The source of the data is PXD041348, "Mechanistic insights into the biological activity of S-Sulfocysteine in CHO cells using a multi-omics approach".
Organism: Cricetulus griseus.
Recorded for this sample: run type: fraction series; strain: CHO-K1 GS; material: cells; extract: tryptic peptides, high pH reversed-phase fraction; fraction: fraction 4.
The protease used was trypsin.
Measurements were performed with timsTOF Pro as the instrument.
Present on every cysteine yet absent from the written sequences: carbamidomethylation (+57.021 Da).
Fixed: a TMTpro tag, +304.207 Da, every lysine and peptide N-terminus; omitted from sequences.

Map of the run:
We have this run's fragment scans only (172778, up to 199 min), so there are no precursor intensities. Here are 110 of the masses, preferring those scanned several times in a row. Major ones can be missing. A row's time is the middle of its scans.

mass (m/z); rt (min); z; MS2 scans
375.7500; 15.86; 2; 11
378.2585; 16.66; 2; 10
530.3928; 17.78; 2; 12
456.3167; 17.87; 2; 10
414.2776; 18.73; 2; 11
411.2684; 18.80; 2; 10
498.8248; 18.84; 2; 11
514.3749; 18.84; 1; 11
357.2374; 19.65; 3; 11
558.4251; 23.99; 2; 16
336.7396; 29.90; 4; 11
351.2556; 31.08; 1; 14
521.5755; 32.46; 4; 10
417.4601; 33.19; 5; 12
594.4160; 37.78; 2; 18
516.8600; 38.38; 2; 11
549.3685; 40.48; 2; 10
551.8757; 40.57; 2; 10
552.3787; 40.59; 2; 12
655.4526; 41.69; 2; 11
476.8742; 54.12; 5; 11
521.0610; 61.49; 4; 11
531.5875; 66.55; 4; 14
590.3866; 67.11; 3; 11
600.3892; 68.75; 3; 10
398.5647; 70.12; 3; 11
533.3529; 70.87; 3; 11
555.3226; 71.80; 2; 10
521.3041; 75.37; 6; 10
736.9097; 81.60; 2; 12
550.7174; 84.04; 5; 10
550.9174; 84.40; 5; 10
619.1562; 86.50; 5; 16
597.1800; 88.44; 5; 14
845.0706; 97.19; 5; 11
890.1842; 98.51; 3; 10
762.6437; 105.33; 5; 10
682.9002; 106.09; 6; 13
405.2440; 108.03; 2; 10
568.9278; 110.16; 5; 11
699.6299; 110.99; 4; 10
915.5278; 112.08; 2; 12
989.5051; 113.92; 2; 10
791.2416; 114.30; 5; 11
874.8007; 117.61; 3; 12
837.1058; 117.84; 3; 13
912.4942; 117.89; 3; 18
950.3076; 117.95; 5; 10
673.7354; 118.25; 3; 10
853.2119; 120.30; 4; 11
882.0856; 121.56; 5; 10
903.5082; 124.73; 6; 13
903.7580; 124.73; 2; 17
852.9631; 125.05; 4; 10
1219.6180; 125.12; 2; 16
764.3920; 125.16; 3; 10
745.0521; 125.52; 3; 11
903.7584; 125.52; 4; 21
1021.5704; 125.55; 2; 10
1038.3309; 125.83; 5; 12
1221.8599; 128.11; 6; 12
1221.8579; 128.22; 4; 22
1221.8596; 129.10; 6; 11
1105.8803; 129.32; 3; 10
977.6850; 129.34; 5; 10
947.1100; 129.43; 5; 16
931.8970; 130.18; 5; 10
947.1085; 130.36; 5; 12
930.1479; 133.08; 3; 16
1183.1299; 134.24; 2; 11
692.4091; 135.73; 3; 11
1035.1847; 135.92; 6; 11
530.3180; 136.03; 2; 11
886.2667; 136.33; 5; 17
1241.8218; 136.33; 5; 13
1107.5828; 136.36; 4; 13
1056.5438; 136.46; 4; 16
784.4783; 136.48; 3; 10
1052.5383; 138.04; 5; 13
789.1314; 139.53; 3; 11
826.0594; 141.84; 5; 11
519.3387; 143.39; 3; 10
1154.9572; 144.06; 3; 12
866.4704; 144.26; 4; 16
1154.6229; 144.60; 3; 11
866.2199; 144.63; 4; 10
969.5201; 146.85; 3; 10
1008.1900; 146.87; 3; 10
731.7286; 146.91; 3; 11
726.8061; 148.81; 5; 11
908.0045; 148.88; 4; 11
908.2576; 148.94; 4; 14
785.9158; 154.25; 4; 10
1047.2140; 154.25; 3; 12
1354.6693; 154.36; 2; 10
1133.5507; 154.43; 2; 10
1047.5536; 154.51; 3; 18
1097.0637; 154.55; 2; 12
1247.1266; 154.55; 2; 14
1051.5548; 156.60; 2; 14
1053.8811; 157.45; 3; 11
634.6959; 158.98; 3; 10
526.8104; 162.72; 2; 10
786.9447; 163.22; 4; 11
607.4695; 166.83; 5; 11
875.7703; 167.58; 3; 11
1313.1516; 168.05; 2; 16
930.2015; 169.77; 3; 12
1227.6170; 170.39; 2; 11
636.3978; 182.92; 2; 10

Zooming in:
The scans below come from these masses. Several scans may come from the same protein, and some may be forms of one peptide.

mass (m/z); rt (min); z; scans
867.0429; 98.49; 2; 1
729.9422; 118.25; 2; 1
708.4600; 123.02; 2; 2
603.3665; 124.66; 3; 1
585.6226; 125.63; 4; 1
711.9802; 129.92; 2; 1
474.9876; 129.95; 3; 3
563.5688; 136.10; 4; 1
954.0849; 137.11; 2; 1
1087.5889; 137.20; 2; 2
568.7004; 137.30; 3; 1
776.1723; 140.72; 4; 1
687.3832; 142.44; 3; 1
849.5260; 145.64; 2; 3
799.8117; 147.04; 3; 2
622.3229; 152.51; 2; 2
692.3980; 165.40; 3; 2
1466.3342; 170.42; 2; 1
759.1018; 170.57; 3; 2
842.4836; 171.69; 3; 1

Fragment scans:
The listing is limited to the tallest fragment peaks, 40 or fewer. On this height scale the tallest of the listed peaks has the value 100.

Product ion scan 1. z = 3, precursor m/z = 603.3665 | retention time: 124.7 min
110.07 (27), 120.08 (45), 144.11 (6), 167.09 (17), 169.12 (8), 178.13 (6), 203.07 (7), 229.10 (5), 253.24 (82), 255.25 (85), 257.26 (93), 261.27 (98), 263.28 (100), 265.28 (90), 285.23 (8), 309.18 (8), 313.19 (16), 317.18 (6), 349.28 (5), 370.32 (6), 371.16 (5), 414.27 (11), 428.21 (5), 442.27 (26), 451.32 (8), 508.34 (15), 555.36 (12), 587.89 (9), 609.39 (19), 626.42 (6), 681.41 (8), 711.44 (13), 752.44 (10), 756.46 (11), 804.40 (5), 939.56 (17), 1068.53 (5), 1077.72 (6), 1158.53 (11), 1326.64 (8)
Possible peptides:
1. HLVGIDIFTGK 99%
From: Eukaryotic translation initiation factor 5A (Eif5a2, A0A9J7KDU8)
Identified fragments: imm(H) (110.07), imm(F) (120.08), a1 (414.27), b1 (442.27), y1 (451.32), y2 (508.34), b2 (555.36), y3 (609.39), a3 (626.42), b4 (711.44), y4 (756.46), b6 (939.56)

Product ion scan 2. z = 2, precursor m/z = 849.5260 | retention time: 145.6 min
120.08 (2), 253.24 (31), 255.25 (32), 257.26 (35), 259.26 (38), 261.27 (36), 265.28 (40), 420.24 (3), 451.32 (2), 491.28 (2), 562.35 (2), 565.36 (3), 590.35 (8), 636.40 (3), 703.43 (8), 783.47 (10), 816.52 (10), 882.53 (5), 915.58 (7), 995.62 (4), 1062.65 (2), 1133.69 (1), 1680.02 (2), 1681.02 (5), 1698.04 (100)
Possible peptides:
1. DAVLLVFANK 99%
From: ADP-ribosylation factor (Arf1, A0A8C2M4T3)
Identified fragments: imm(F) (120.08), b1 (420.24), y1 (451.32), b2 (491.28), a3 (562.35), y2 (565.36), b3 (590.35), y3 (636.40), b4 (703.43), y4 (783.47), b5 (816.52), y5 (882.53), b6 (915.58), y6 (995.62), b7 (1062.65), b8 (1133.69), prec (1698.04)

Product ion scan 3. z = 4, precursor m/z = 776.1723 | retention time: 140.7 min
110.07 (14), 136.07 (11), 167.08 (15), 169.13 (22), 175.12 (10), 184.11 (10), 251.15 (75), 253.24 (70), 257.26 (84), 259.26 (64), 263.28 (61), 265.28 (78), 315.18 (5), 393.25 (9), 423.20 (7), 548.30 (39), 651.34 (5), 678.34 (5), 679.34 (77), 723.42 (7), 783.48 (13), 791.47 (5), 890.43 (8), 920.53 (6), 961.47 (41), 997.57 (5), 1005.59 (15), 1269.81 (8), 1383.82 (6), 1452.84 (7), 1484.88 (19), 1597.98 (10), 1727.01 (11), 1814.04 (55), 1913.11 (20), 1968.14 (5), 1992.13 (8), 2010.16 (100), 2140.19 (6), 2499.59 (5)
Possible peptides:
1. QDMPNAMPVSELTDKLGLQHLR 99%
From: a variant or close relative of ADP-ribosylation factor (Arf1, A0A8C2M4T3)
Identified fragments: imm(H) (110.07), y1 (175.12), b2 (548.30), a3 (651.34), b3 (679.34), y6 (723.42), b5 (890.43), b6 (961.47), y15^2 (1005.59), y9 (1383.82), y10 (1484.88), y11 (1597.98), y12 (1727.01), y13 (1814.04), y14 (1913.11), y15 (2010.16)

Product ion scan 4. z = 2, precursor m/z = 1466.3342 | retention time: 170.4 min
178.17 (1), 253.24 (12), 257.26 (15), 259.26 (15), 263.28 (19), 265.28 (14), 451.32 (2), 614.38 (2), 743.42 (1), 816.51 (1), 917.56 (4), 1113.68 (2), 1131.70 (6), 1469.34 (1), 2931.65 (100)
Possible peptides:
1. LGEIVTTIPTIGFNVETVEYK 90%
From: ADP-ribosylation factor (Arf1, A0A8C2M4T3)
Identified fragments: y1 (451.32), y2 (614.38), y3 (743.42), b5 (816.51), b6 (917.56), b8-18 (1113.68), b8 (1131.70), prec (2931.65)

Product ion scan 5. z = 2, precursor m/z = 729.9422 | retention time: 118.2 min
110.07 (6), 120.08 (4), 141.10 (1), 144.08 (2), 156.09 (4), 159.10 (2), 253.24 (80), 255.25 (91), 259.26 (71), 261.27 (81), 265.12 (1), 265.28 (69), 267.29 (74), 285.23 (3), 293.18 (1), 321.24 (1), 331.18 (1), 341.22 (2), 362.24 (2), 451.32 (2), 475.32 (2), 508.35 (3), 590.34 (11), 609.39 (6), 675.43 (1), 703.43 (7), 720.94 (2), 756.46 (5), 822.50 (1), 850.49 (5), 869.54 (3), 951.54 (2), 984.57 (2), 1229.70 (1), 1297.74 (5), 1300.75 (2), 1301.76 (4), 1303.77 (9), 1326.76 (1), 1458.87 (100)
Relative to scan 1, this peptide measures about 349.21 Da lighter. Recurring here: that scan's y1, y2, y3 and y4. Shifted by that mass: that scan's b4 to 362.24 (b1 here), b6 to 590.34 (b3 here).
Possible peptides:
1. GIDIFTGK 90%
From: Eukaryotic translation initiation factor 5A (Eif5a2, A0A9J7KDU8)
Identified fragments: imm(F) (120.08), b1 (362.24), y1 (451.32), b2 (475.32), y2 (508.35), b3 (590.34), y3 (609.39), b4 (703.43), prec-18^2 (720.94), y4 (756.46), a5 (822.50), b5 (850.49), y5 (869.54), b6 (951.54), y6 (984.57), prec (1458.87)

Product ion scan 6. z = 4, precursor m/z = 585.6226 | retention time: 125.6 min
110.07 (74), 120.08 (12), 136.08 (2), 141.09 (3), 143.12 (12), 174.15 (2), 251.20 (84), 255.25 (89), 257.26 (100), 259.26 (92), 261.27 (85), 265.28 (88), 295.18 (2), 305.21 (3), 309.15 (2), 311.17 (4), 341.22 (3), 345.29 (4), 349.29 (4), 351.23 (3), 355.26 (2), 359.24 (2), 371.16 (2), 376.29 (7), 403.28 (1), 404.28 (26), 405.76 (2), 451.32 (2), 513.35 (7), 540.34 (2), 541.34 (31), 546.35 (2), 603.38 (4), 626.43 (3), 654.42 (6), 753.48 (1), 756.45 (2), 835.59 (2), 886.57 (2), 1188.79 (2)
Possible peptides:
1. VHLVGIDIFTGKK 99%
From: Eukaryotic translation initiation factor 5A (Eif5a2, A0A9J7KDU8)
Identified fragments: imm(H) (110.07), imm(F) (120.08), intact tag (305.21), a1 (376.29), b1 (404.28), b5^2 (405.76), y1 (451.32), a2 (513.35), b2 (541.34), a3 (626.43), b3 (654.42), b4 (753.48)

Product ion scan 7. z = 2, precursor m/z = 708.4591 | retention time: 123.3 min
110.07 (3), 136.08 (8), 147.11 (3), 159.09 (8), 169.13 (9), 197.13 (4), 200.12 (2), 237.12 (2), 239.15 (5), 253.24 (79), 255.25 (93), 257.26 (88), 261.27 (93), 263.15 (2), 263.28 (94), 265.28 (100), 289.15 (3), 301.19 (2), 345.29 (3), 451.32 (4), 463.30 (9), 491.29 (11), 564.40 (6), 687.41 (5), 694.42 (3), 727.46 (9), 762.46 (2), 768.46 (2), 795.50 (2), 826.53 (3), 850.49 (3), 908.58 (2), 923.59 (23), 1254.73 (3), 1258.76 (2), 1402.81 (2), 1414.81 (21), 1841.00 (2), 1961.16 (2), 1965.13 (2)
Possible peptides:
1. YTLLLGK 90%
From: Nucleolar protein 11 isoform X5 (Nol11, A0A9J7GB79)
Identified fragments: imm(Y) (136.08), y1 (451.32), b4 (795.50), b5 (908.58)

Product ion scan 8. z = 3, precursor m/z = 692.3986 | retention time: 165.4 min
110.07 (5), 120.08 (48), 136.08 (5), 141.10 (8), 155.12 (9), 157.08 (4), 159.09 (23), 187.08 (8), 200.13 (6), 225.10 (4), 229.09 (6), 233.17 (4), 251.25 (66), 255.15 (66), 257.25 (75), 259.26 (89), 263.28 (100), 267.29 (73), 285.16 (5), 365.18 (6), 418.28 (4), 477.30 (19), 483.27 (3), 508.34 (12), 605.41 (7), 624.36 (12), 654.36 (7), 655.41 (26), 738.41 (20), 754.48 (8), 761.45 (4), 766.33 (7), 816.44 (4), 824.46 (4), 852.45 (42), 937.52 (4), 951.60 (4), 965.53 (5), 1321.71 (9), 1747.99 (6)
Possible peptides:
1. TAFNNLENLVFGK 99%
From: Dolichyl-diphosphooligosaccharide--protein glycosyltransferase subunit KCP2 (Krtcap2, G3HC53)
Identified fragments: imm(F) (120.08), b2 (477.30), y2 (508.34), b3 (624.36), y3 (655.41), b4 (738.41), y4 (754.48), a5 (824.46), b5 (852.45), b6 (965.53), b9 (1321.71)

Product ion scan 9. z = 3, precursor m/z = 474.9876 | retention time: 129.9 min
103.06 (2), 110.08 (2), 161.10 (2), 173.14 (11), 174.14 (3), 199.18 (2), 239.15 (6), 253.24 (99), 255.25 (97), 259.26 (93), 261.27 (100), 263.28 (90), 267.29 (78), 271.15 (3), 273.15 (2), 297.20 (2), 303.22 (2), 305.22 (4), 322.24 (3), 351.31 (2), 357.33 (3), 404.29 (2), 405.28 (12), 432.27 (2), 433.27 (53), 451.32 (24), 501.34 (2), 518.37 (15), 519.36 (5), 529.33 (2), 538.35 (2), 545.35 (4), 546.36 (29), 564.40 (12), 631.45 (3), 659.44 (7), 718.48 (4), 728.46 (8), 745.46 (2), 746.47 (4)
Possible peptides:
1. QLLSIIK 99%
From: Nucleolar protein 11 isoform X5 (Nol11, A0A9J7GB79)
Identified fragments: intact tag (305.22), a1 (405.28), b1 (433.27), y1 (451.32), a2 (518.37), b2-17 (529.33), b2 (546.36), y2 (564.40), a3 (631.45), b3 (659.44), b4-18 (728.46), b4 (746.47)

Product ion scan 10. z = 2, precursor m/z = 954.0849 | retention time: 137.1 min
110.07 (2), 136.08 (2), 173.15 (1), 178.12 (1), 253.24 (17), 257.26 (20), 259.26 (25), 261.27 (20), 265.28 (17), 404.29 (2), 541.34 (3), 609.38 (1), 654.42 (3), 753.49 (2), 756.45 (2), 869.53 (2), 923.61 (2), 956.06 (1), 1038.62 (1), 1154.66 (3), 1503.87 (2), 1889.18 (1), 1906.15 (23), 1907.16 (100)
Against scan 1, the neutral mass is about 99.08 Da heavier. Shared peaks include scan 1's y3 and y4. Moved by the same mass: scan 1's b1 to 541.34 (b2 here), b2 to 654.42 (b3 here), b6 to 1038.62 (b7 here).
Possible peptides:
1. VHLVGIDIFTGK 90%
From: Eukaryotic translation initiation factor 5A (Eif5a2, A0A9J7KDU8)
Identified fragments: imm(H) (110.07), b1 (404.29), b2 (541.34), y3 (609.38), b3 (654.42), b4 (753.49), y4 (756.45), y5 (869.53), b6 (923.61), b7 (1038.62), y8 (1154.66), y11 (1503.87), prec (1907.16)

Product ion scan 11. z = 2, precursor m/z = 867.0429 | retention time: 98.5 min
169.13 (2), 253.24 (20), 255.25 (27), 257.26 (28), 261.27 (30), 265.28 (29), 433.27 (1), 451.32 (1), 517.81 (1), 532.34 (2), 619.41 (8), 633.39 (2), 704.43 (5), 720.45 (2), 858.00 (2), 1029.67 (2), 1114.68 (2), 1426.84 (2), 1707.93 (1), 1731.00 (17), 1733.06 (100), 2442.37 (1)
Possible peptides:
1. QVTAPVLTPAK 90%
From: Dolichyl-diphosphooligosaccharide--protein glycosyltransferase subunit KCP2 (Krtcap2, G3HC53)
Identified fragments: b1 (433.27), y1 (451.32), b2 (532.34), y3 (619.41), b3 (633.39), b4 (704.43), y4 (720.45), y7 (1029.67), b8 (1114.68)

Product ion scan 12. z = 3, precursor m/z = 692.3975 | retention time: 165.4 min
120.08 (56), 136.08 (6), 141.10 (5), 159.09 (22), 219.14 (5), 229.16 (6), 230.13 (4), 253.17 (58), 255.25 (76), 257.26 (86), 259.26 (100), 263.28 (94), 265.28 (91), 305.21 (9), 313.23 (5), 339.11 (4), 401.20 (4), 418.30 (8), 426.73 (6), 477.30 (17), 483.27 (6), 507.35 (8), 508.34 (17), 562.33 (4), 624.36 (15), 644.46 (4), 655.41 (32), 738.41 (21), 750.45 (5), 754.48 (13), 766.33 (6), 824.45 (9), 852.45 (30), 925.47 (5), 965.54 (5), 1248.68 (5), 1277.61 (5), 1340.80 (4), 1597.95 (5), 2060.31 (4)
The same precursor as scan 8 and at about the same time. Recurring here: that scan's b2, b3, b4, b5, b6, y2, y3 and y4.
Possible peptides:
1. TAFNNLENLVFGK 99%
From: Dolichyl-diphosphooligosaccharide--protein glycosyltransferase subunit KCP2 (Krtcap2, G3HC53)
Identified fragments: imm(F) (120.08), intact tag (305.21), b2 (477.30), y2 (508.34), b3 (624.36), y3 (655.41), b4 (738.41), y4 (754.48), a5 (824.45), b5 (852.45), b6 (965.54)

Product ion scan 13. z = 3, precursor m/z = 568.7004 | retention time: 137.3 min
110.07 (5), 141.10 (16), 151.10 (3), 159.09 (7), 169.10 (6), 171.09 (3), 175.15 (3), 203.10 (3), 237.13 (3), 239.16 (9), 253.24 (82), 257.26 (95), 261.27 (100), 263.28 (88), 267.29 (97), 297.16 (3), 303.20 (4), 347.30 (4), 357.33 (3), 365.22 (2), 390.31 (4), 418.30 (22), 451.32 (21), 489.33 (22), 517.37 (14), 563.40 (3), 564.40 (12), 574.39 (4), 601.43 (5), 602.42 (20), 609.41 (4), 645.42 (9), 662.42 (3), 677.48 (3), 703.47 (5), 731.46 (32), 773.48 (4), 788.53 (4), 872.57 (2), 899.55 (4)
Possible peptides:
1. IAIEPAQLLK 99%
From: Tensin-3 isoform X1 (Tns3, A0A9J7HF90)
Identified fragments: b1 (418.30), y1 (451.32), b2 (489.33), y2 (564.40), b3 (602.42), y3 (677.48), b4 (731.46), b6 (899.55)

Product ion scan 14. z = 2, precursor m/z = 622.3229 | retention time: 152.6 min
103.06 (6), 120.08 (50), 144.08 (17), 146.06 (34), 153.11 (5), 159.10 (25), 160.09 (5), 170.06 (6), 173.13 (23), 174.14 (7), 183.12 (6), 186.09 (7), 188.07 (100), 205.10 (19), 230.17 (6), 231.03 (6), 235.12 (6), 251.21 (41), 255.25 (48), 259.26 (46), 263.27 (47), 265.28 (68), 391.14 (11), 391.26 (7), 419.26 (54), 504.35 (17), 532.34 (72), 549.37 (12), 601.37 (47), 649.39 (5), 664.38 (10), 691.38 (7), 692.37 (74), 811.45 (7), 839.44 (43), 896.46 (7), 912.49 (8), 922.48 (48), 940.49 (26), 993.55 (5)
Possible peptides:
1. NICFTVW 99%
From: a variant or close relative of ADP-ribosylation factor (Arf1, A0A8C2M4T3)
Identified fragments: imm(F) (120.08), y1 (205.10), a1 (391.26), b1 (419.26), a2 (504.35), b2 (532.34), a3 (664.38), b3 (692.37), a4 (811.45), b4 (839.44), a5 (912.49), b5-18 (922.48), b5 (940.49)

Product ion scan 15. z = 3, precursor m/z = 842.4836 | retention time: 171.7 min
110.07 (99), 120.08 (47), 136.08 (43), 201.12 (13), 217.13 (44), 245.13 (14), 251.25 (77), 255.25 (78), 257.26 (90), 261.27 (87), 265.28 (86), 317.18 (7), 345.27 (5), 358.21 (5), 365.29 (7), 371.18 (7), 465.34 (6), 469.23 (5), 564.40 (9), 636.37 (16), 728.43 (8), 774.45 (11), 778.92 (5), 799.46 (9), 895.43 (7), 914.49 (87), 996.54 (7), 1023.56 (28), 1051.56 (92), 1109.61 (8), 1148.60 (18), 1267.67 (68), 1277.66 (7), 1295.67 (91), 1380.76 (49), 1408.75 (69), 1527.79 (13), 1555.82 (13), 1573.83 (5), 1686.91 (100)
Possible peptides: no peptide assigned

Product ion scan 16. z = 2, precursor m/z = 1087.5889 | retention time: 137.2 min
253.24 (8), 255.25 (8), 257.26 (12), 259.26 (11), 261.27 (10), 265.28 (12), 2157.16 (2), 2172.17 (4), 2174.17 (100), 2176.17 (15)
Possible peptides:
1. NISFTVWDVGGQDK 60%
2. none of these 40%
From: ADP-ribosylation factor (Arf1, A0A8C2M4T3), if the peptide is right
Identified fragments: prec (2174.17)

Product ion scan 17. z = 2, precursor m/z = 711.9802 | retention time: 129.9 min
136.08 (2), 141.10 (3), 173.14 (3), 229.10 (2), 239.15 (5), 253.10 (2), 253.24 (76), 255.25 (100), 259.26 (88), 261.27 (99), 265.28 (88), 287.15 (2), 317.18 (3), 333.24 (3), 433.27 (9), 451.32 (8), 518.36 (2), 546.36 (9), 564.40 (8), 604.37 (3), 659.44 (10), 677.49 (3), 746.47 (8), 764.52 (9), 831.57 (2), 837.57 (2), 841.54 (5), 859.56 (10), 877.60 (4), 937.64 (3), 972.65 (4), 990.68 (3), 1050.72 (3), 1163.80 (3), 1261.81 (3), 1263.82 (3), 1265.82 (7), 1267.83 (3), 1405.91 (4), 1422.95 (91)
Same neutral mass as scan 9, in a different charge state and at about the same time. The peaks in common include that scan's b1, b2, b3, b4, y1 and y2.
Possible peptides:
1. QLLSIIK 90%
From: Nucleolar protein 11 isoform X5 (Nol11, A0A9J7GB79)
Identified fragments: b1 (433.27), y1 (451.32), a2 (518.36), b2 (546.36), y2 (564.40), b3 (659.44), y3 (677.49), b4 (746.47), y4 (764.52), a5 (831.57), b5-18 (841.54), b5 (859.56), y5 (877.60), b6 (972.65), y6 (990.68), prec (1422.95)

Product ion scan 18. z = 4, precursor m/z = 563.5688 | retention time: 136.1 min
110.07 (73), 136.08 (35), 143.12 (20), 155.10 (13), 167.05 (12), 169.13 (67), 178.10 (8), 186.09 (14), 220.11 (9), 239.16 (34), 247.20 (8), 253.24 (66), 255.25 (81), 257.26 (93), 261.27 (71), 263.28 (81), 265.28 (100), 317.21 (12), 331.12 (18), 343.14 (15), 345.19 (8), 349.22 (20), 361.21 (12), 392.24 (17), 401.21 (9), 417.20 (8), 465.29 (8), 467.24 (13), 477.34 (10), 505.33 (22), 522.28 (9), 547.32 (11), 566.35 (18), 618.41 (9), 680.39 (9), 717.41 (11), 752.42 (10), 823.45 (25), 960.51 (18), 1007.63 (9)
Possible peptides:
1. SLLEAVNFLHANNIVHR 90%
From: phosphorylase kinase (H671_3g9737, A0A061ICX7)
Identified fragments: imm(H) (110.07), b1 (392.24), a2 (477.34), b2 (505.33), b3 (618.41), y6 (752.42), y7 (823.45), y8 (960.51)

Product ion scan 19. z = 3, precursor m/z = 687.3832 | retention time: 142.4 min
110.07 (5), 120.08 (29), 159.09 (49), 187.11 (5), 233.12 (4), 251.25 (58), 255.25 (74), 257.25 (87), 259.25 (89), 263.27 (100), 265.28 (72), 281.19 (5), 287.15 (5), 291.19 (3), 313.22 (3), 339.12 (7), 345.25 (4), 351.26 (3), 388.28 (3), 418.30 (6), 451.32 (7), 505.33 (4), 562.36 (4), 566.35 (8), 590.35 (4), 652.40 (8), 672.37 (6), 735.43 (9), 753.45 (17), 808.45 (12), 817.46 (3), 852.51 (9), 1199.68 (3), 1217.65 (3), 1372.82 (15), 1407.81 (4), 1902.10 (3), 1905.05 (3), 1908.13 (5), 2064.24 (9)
Possible peptides:
1. ISFTVWDVGGQDK 95%
From: ADP-ribosylation factor (Arf1, A0A8C2M4T3)
Identified fragments: imm(F) (120.08), imm(W) (159.09), b1 (418.30), y1 (451.32), b2 (505.33), y2 (566.35), b3 (652.40), b4-18 (735.43), b4 (753.45), y5 (808.45), b5 (852.51)

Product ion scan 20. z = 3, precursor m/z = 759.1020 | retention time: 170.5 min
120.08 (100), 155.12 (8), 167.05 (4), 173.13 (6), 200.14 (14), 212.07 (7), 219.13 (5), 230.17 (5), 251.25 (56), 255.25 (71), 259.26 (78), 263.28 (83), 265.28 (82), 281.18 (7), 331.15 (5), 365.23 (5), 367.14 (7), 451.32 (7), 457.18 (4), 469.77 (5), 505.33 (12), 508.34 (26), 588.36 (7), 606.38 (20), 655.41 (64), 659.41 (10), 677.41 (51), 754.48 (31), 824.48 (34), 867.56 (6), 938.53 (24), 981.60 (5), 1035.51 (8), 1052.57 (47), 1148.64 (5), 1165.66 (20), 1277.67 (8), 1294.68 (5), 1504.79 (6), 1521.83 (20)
Against scan 8, this peptide measures about 200.11 Da heavier. The peaks in common include scan 8's y2, y3 and y4. Moved by the same mass: scan 8's b2 to 677.41 (b4 here), b3 to 824.48 (b5 here), b4 to 938.53 (b6 here), b5 to 1052.57 (b7 here), b6 to 1165.66 (b8 here).
Possible peptides:
1. SLTAFNNLENLVFGK 99%
From: Dolichyl-diphosphooligosaccharide--protein glycosyltransferase subunit KCP2 (Krtcap2, G3HC53)
Identified fragments: imm(F) (120.08), y1 (451.32), b2 (505.33), y2 (508.34), b3-18 (588.36), b3 (606.38), y3 (655.41), b4-18 (659.41), b4 (677.41), y4 (754.48), b5 (824.48), y5 (867.56), b6 (938.53), y6 (981.60), b7 (1052.57), b8 (1165.66), b9-17 (1277.67), b11-17 (1504.79), b11 (1521.83)

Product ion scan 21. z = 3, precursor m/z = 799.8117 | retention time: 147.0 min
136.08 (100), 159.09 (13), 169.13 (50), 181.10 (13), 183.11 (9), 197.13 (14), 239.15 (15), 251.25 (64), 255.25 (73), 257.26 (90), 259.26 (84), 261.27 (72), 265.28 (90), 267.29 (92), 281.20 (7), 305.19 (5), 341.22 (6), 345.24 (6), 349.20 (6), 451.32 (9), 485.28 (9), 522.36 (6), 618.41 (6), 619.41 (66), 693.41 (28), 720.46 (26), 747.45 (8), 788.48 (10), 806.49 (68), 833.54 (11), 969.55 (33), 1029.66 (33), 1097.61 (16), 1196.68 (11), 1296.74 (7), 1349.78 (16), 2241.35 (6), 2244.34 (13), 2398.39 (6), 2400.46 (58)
Against scan 11, the neutral mass is about 664.34 Da heavier. Shared peaks include scan 11's y1, y3, y4 and y7. Moved by the same mass: scan 11's b1 to 1097.61 (b7 here), b2 to 1196.68 (b8 here).
Possible peptides:
1. ISSTLYQVTAPVLTPAK 99%
From: Dolichyl-diphosphooligosaccharide--protein glycosyltransferase subunit KCP2 (Krtcap2, G3HC53)
Identified fragments: imm(Y) (136.08), y1 (451.32), y2 (522.36), y3 (619.41), b4 (693.41), y4 (720.46), b5-18 (788.48), b5 (806.49), y5 (833.54), b6 (969.55), y7 (1029.66), b7 (1097.61), b8 (1196.68)

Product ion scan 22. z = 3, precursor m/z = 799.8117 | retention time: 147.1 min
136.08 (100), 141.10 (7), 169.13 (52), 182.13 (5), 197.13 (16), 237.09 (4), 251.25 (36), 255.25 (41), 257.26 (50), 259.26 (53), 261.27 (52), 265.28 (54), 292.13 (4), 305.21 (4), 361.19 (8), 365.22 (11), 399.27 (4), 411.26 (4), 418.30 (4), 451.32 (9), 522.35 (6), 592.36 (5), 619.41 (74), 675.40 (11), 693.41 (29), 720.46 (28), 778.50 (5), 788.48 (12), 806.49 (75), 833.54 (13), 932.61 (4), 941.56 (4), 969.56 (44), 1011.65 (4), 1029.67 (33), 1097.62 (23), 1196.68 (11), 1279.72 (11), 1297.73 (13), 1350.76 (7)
The same precursor as scan 21 and at about the same time. The peaks in common include that scan's b7, b8, y1, y2, y3, y4, y5 and y7.
Possible peptides:
1. ISSTLYQVTAPVLTPAK 99%
From: Dolichyl-diphosphooligosaccharide--protein glycosyltransferase subunit KCP2 (Krtcap2, G3HC53)
Identified fragments: imm(Y) (136.08), int(PV-28) (169.13), int(PV) (197.13), int(YQ) (292.13), intact tag (305.21), int(PVLT) (411.26), b1 (418.30), y1 (451.32), y2 (522.35), b3 (592.36), y3 (619.41), b4-18 (675.40), b4 (693.41), y4 (720.46), a5 (778.50), b5-18 (788.48), b5 (806.49), y5 (833.54), y6 (932.61), a6 (941.56), b6 (969.56), y7-18 (1011.65), y7 (1029.67), b7 (1097.62), b8 (1196.68), b9-18 (1279.72), b9 (1297.73), b10-18 (1350.76)

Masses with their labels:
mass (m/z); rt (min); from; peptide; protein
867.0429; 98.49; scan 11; QVTAPVLTPAK; Krtcap2
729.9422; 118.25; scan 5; GIDIFTGK; Eif5a2
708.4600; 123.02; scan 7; YTLLLGK; Nol11
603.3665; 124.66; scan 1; HLVGIDIFTGK; Eif5a2
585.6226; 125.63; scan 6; VHLVGIDIFTGKK; Eif5a2
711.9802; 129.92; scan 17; QLLSIIK; Nol11
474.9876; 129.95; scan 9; QLLSIIK; Nol11
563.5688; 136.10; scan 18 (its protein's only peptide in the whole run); SLLEAVNFLHANNIVHR; phosphorylase kinase (A0A061ICX7) (rests on one peptide)
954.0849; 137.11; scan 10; VHLVGIDIFTGK; Eif5a2
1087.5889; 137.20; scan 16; NISFTVWDVGGQDK (uncertain); Arf1, if the peptide is right
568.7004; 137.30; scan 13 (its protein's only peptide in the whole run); IAIEPAQLLK; Tns3 (rests on one peptide)
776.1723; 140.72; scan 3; QDMPNAMPVSELTDKLGLQHLR; a variant or close relative of Arf1
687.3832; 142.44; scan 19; ISFTVWDVGGQDK; Arf1
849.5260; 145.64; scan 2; DAVLLVFANK; Arf1
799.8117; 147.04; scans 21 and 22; ISSTLYQVTAPVLTPAK; Krtcap2
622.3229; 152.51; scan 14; NICFTVW; a variant or close relative of Arf1
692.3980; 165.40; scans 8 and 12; TAFNNLENLVFGK; Krtcap2
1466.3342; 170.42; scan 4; LGEIVTTIPTIGFNVETVEYK; Arf1
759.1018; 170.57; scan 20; SLTAFNNLENLVFGK; Krtcap2
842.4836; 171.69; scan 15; unknown; -

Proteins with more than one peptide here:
- Scans 1, 5, 6 and 10: 4 peptides of Eukaryotic translation initiation factor 5A (Eif5a2, A0A9J7KDU8). These scans cover residues 69-81 of its 166 residues.
- Scans 2, 3, 4, 14 and 19: 5 peptides of ADP-ribosylation factor (Arf1, A0A8C2M4T3) or of its close relatives. Scan 16 may belong here too.
- Scans 7, 9 and 17: 2 peptides of Nucleolar protein 11 isoform X5 (Nol11, A0A9J7GB79). These scans cover residues 201-207 and 408-414 of its 732 residues.
- Scans 8, 11, 12, 20, 21 and 22: 4 peptides of Dolichyl-diphosphooligosaccharide--protein glycosyltransferase subunit KCP2 (Krtcap2, G3HC53). These scans cover residues 51-65 and 111-127 of its 136 residues.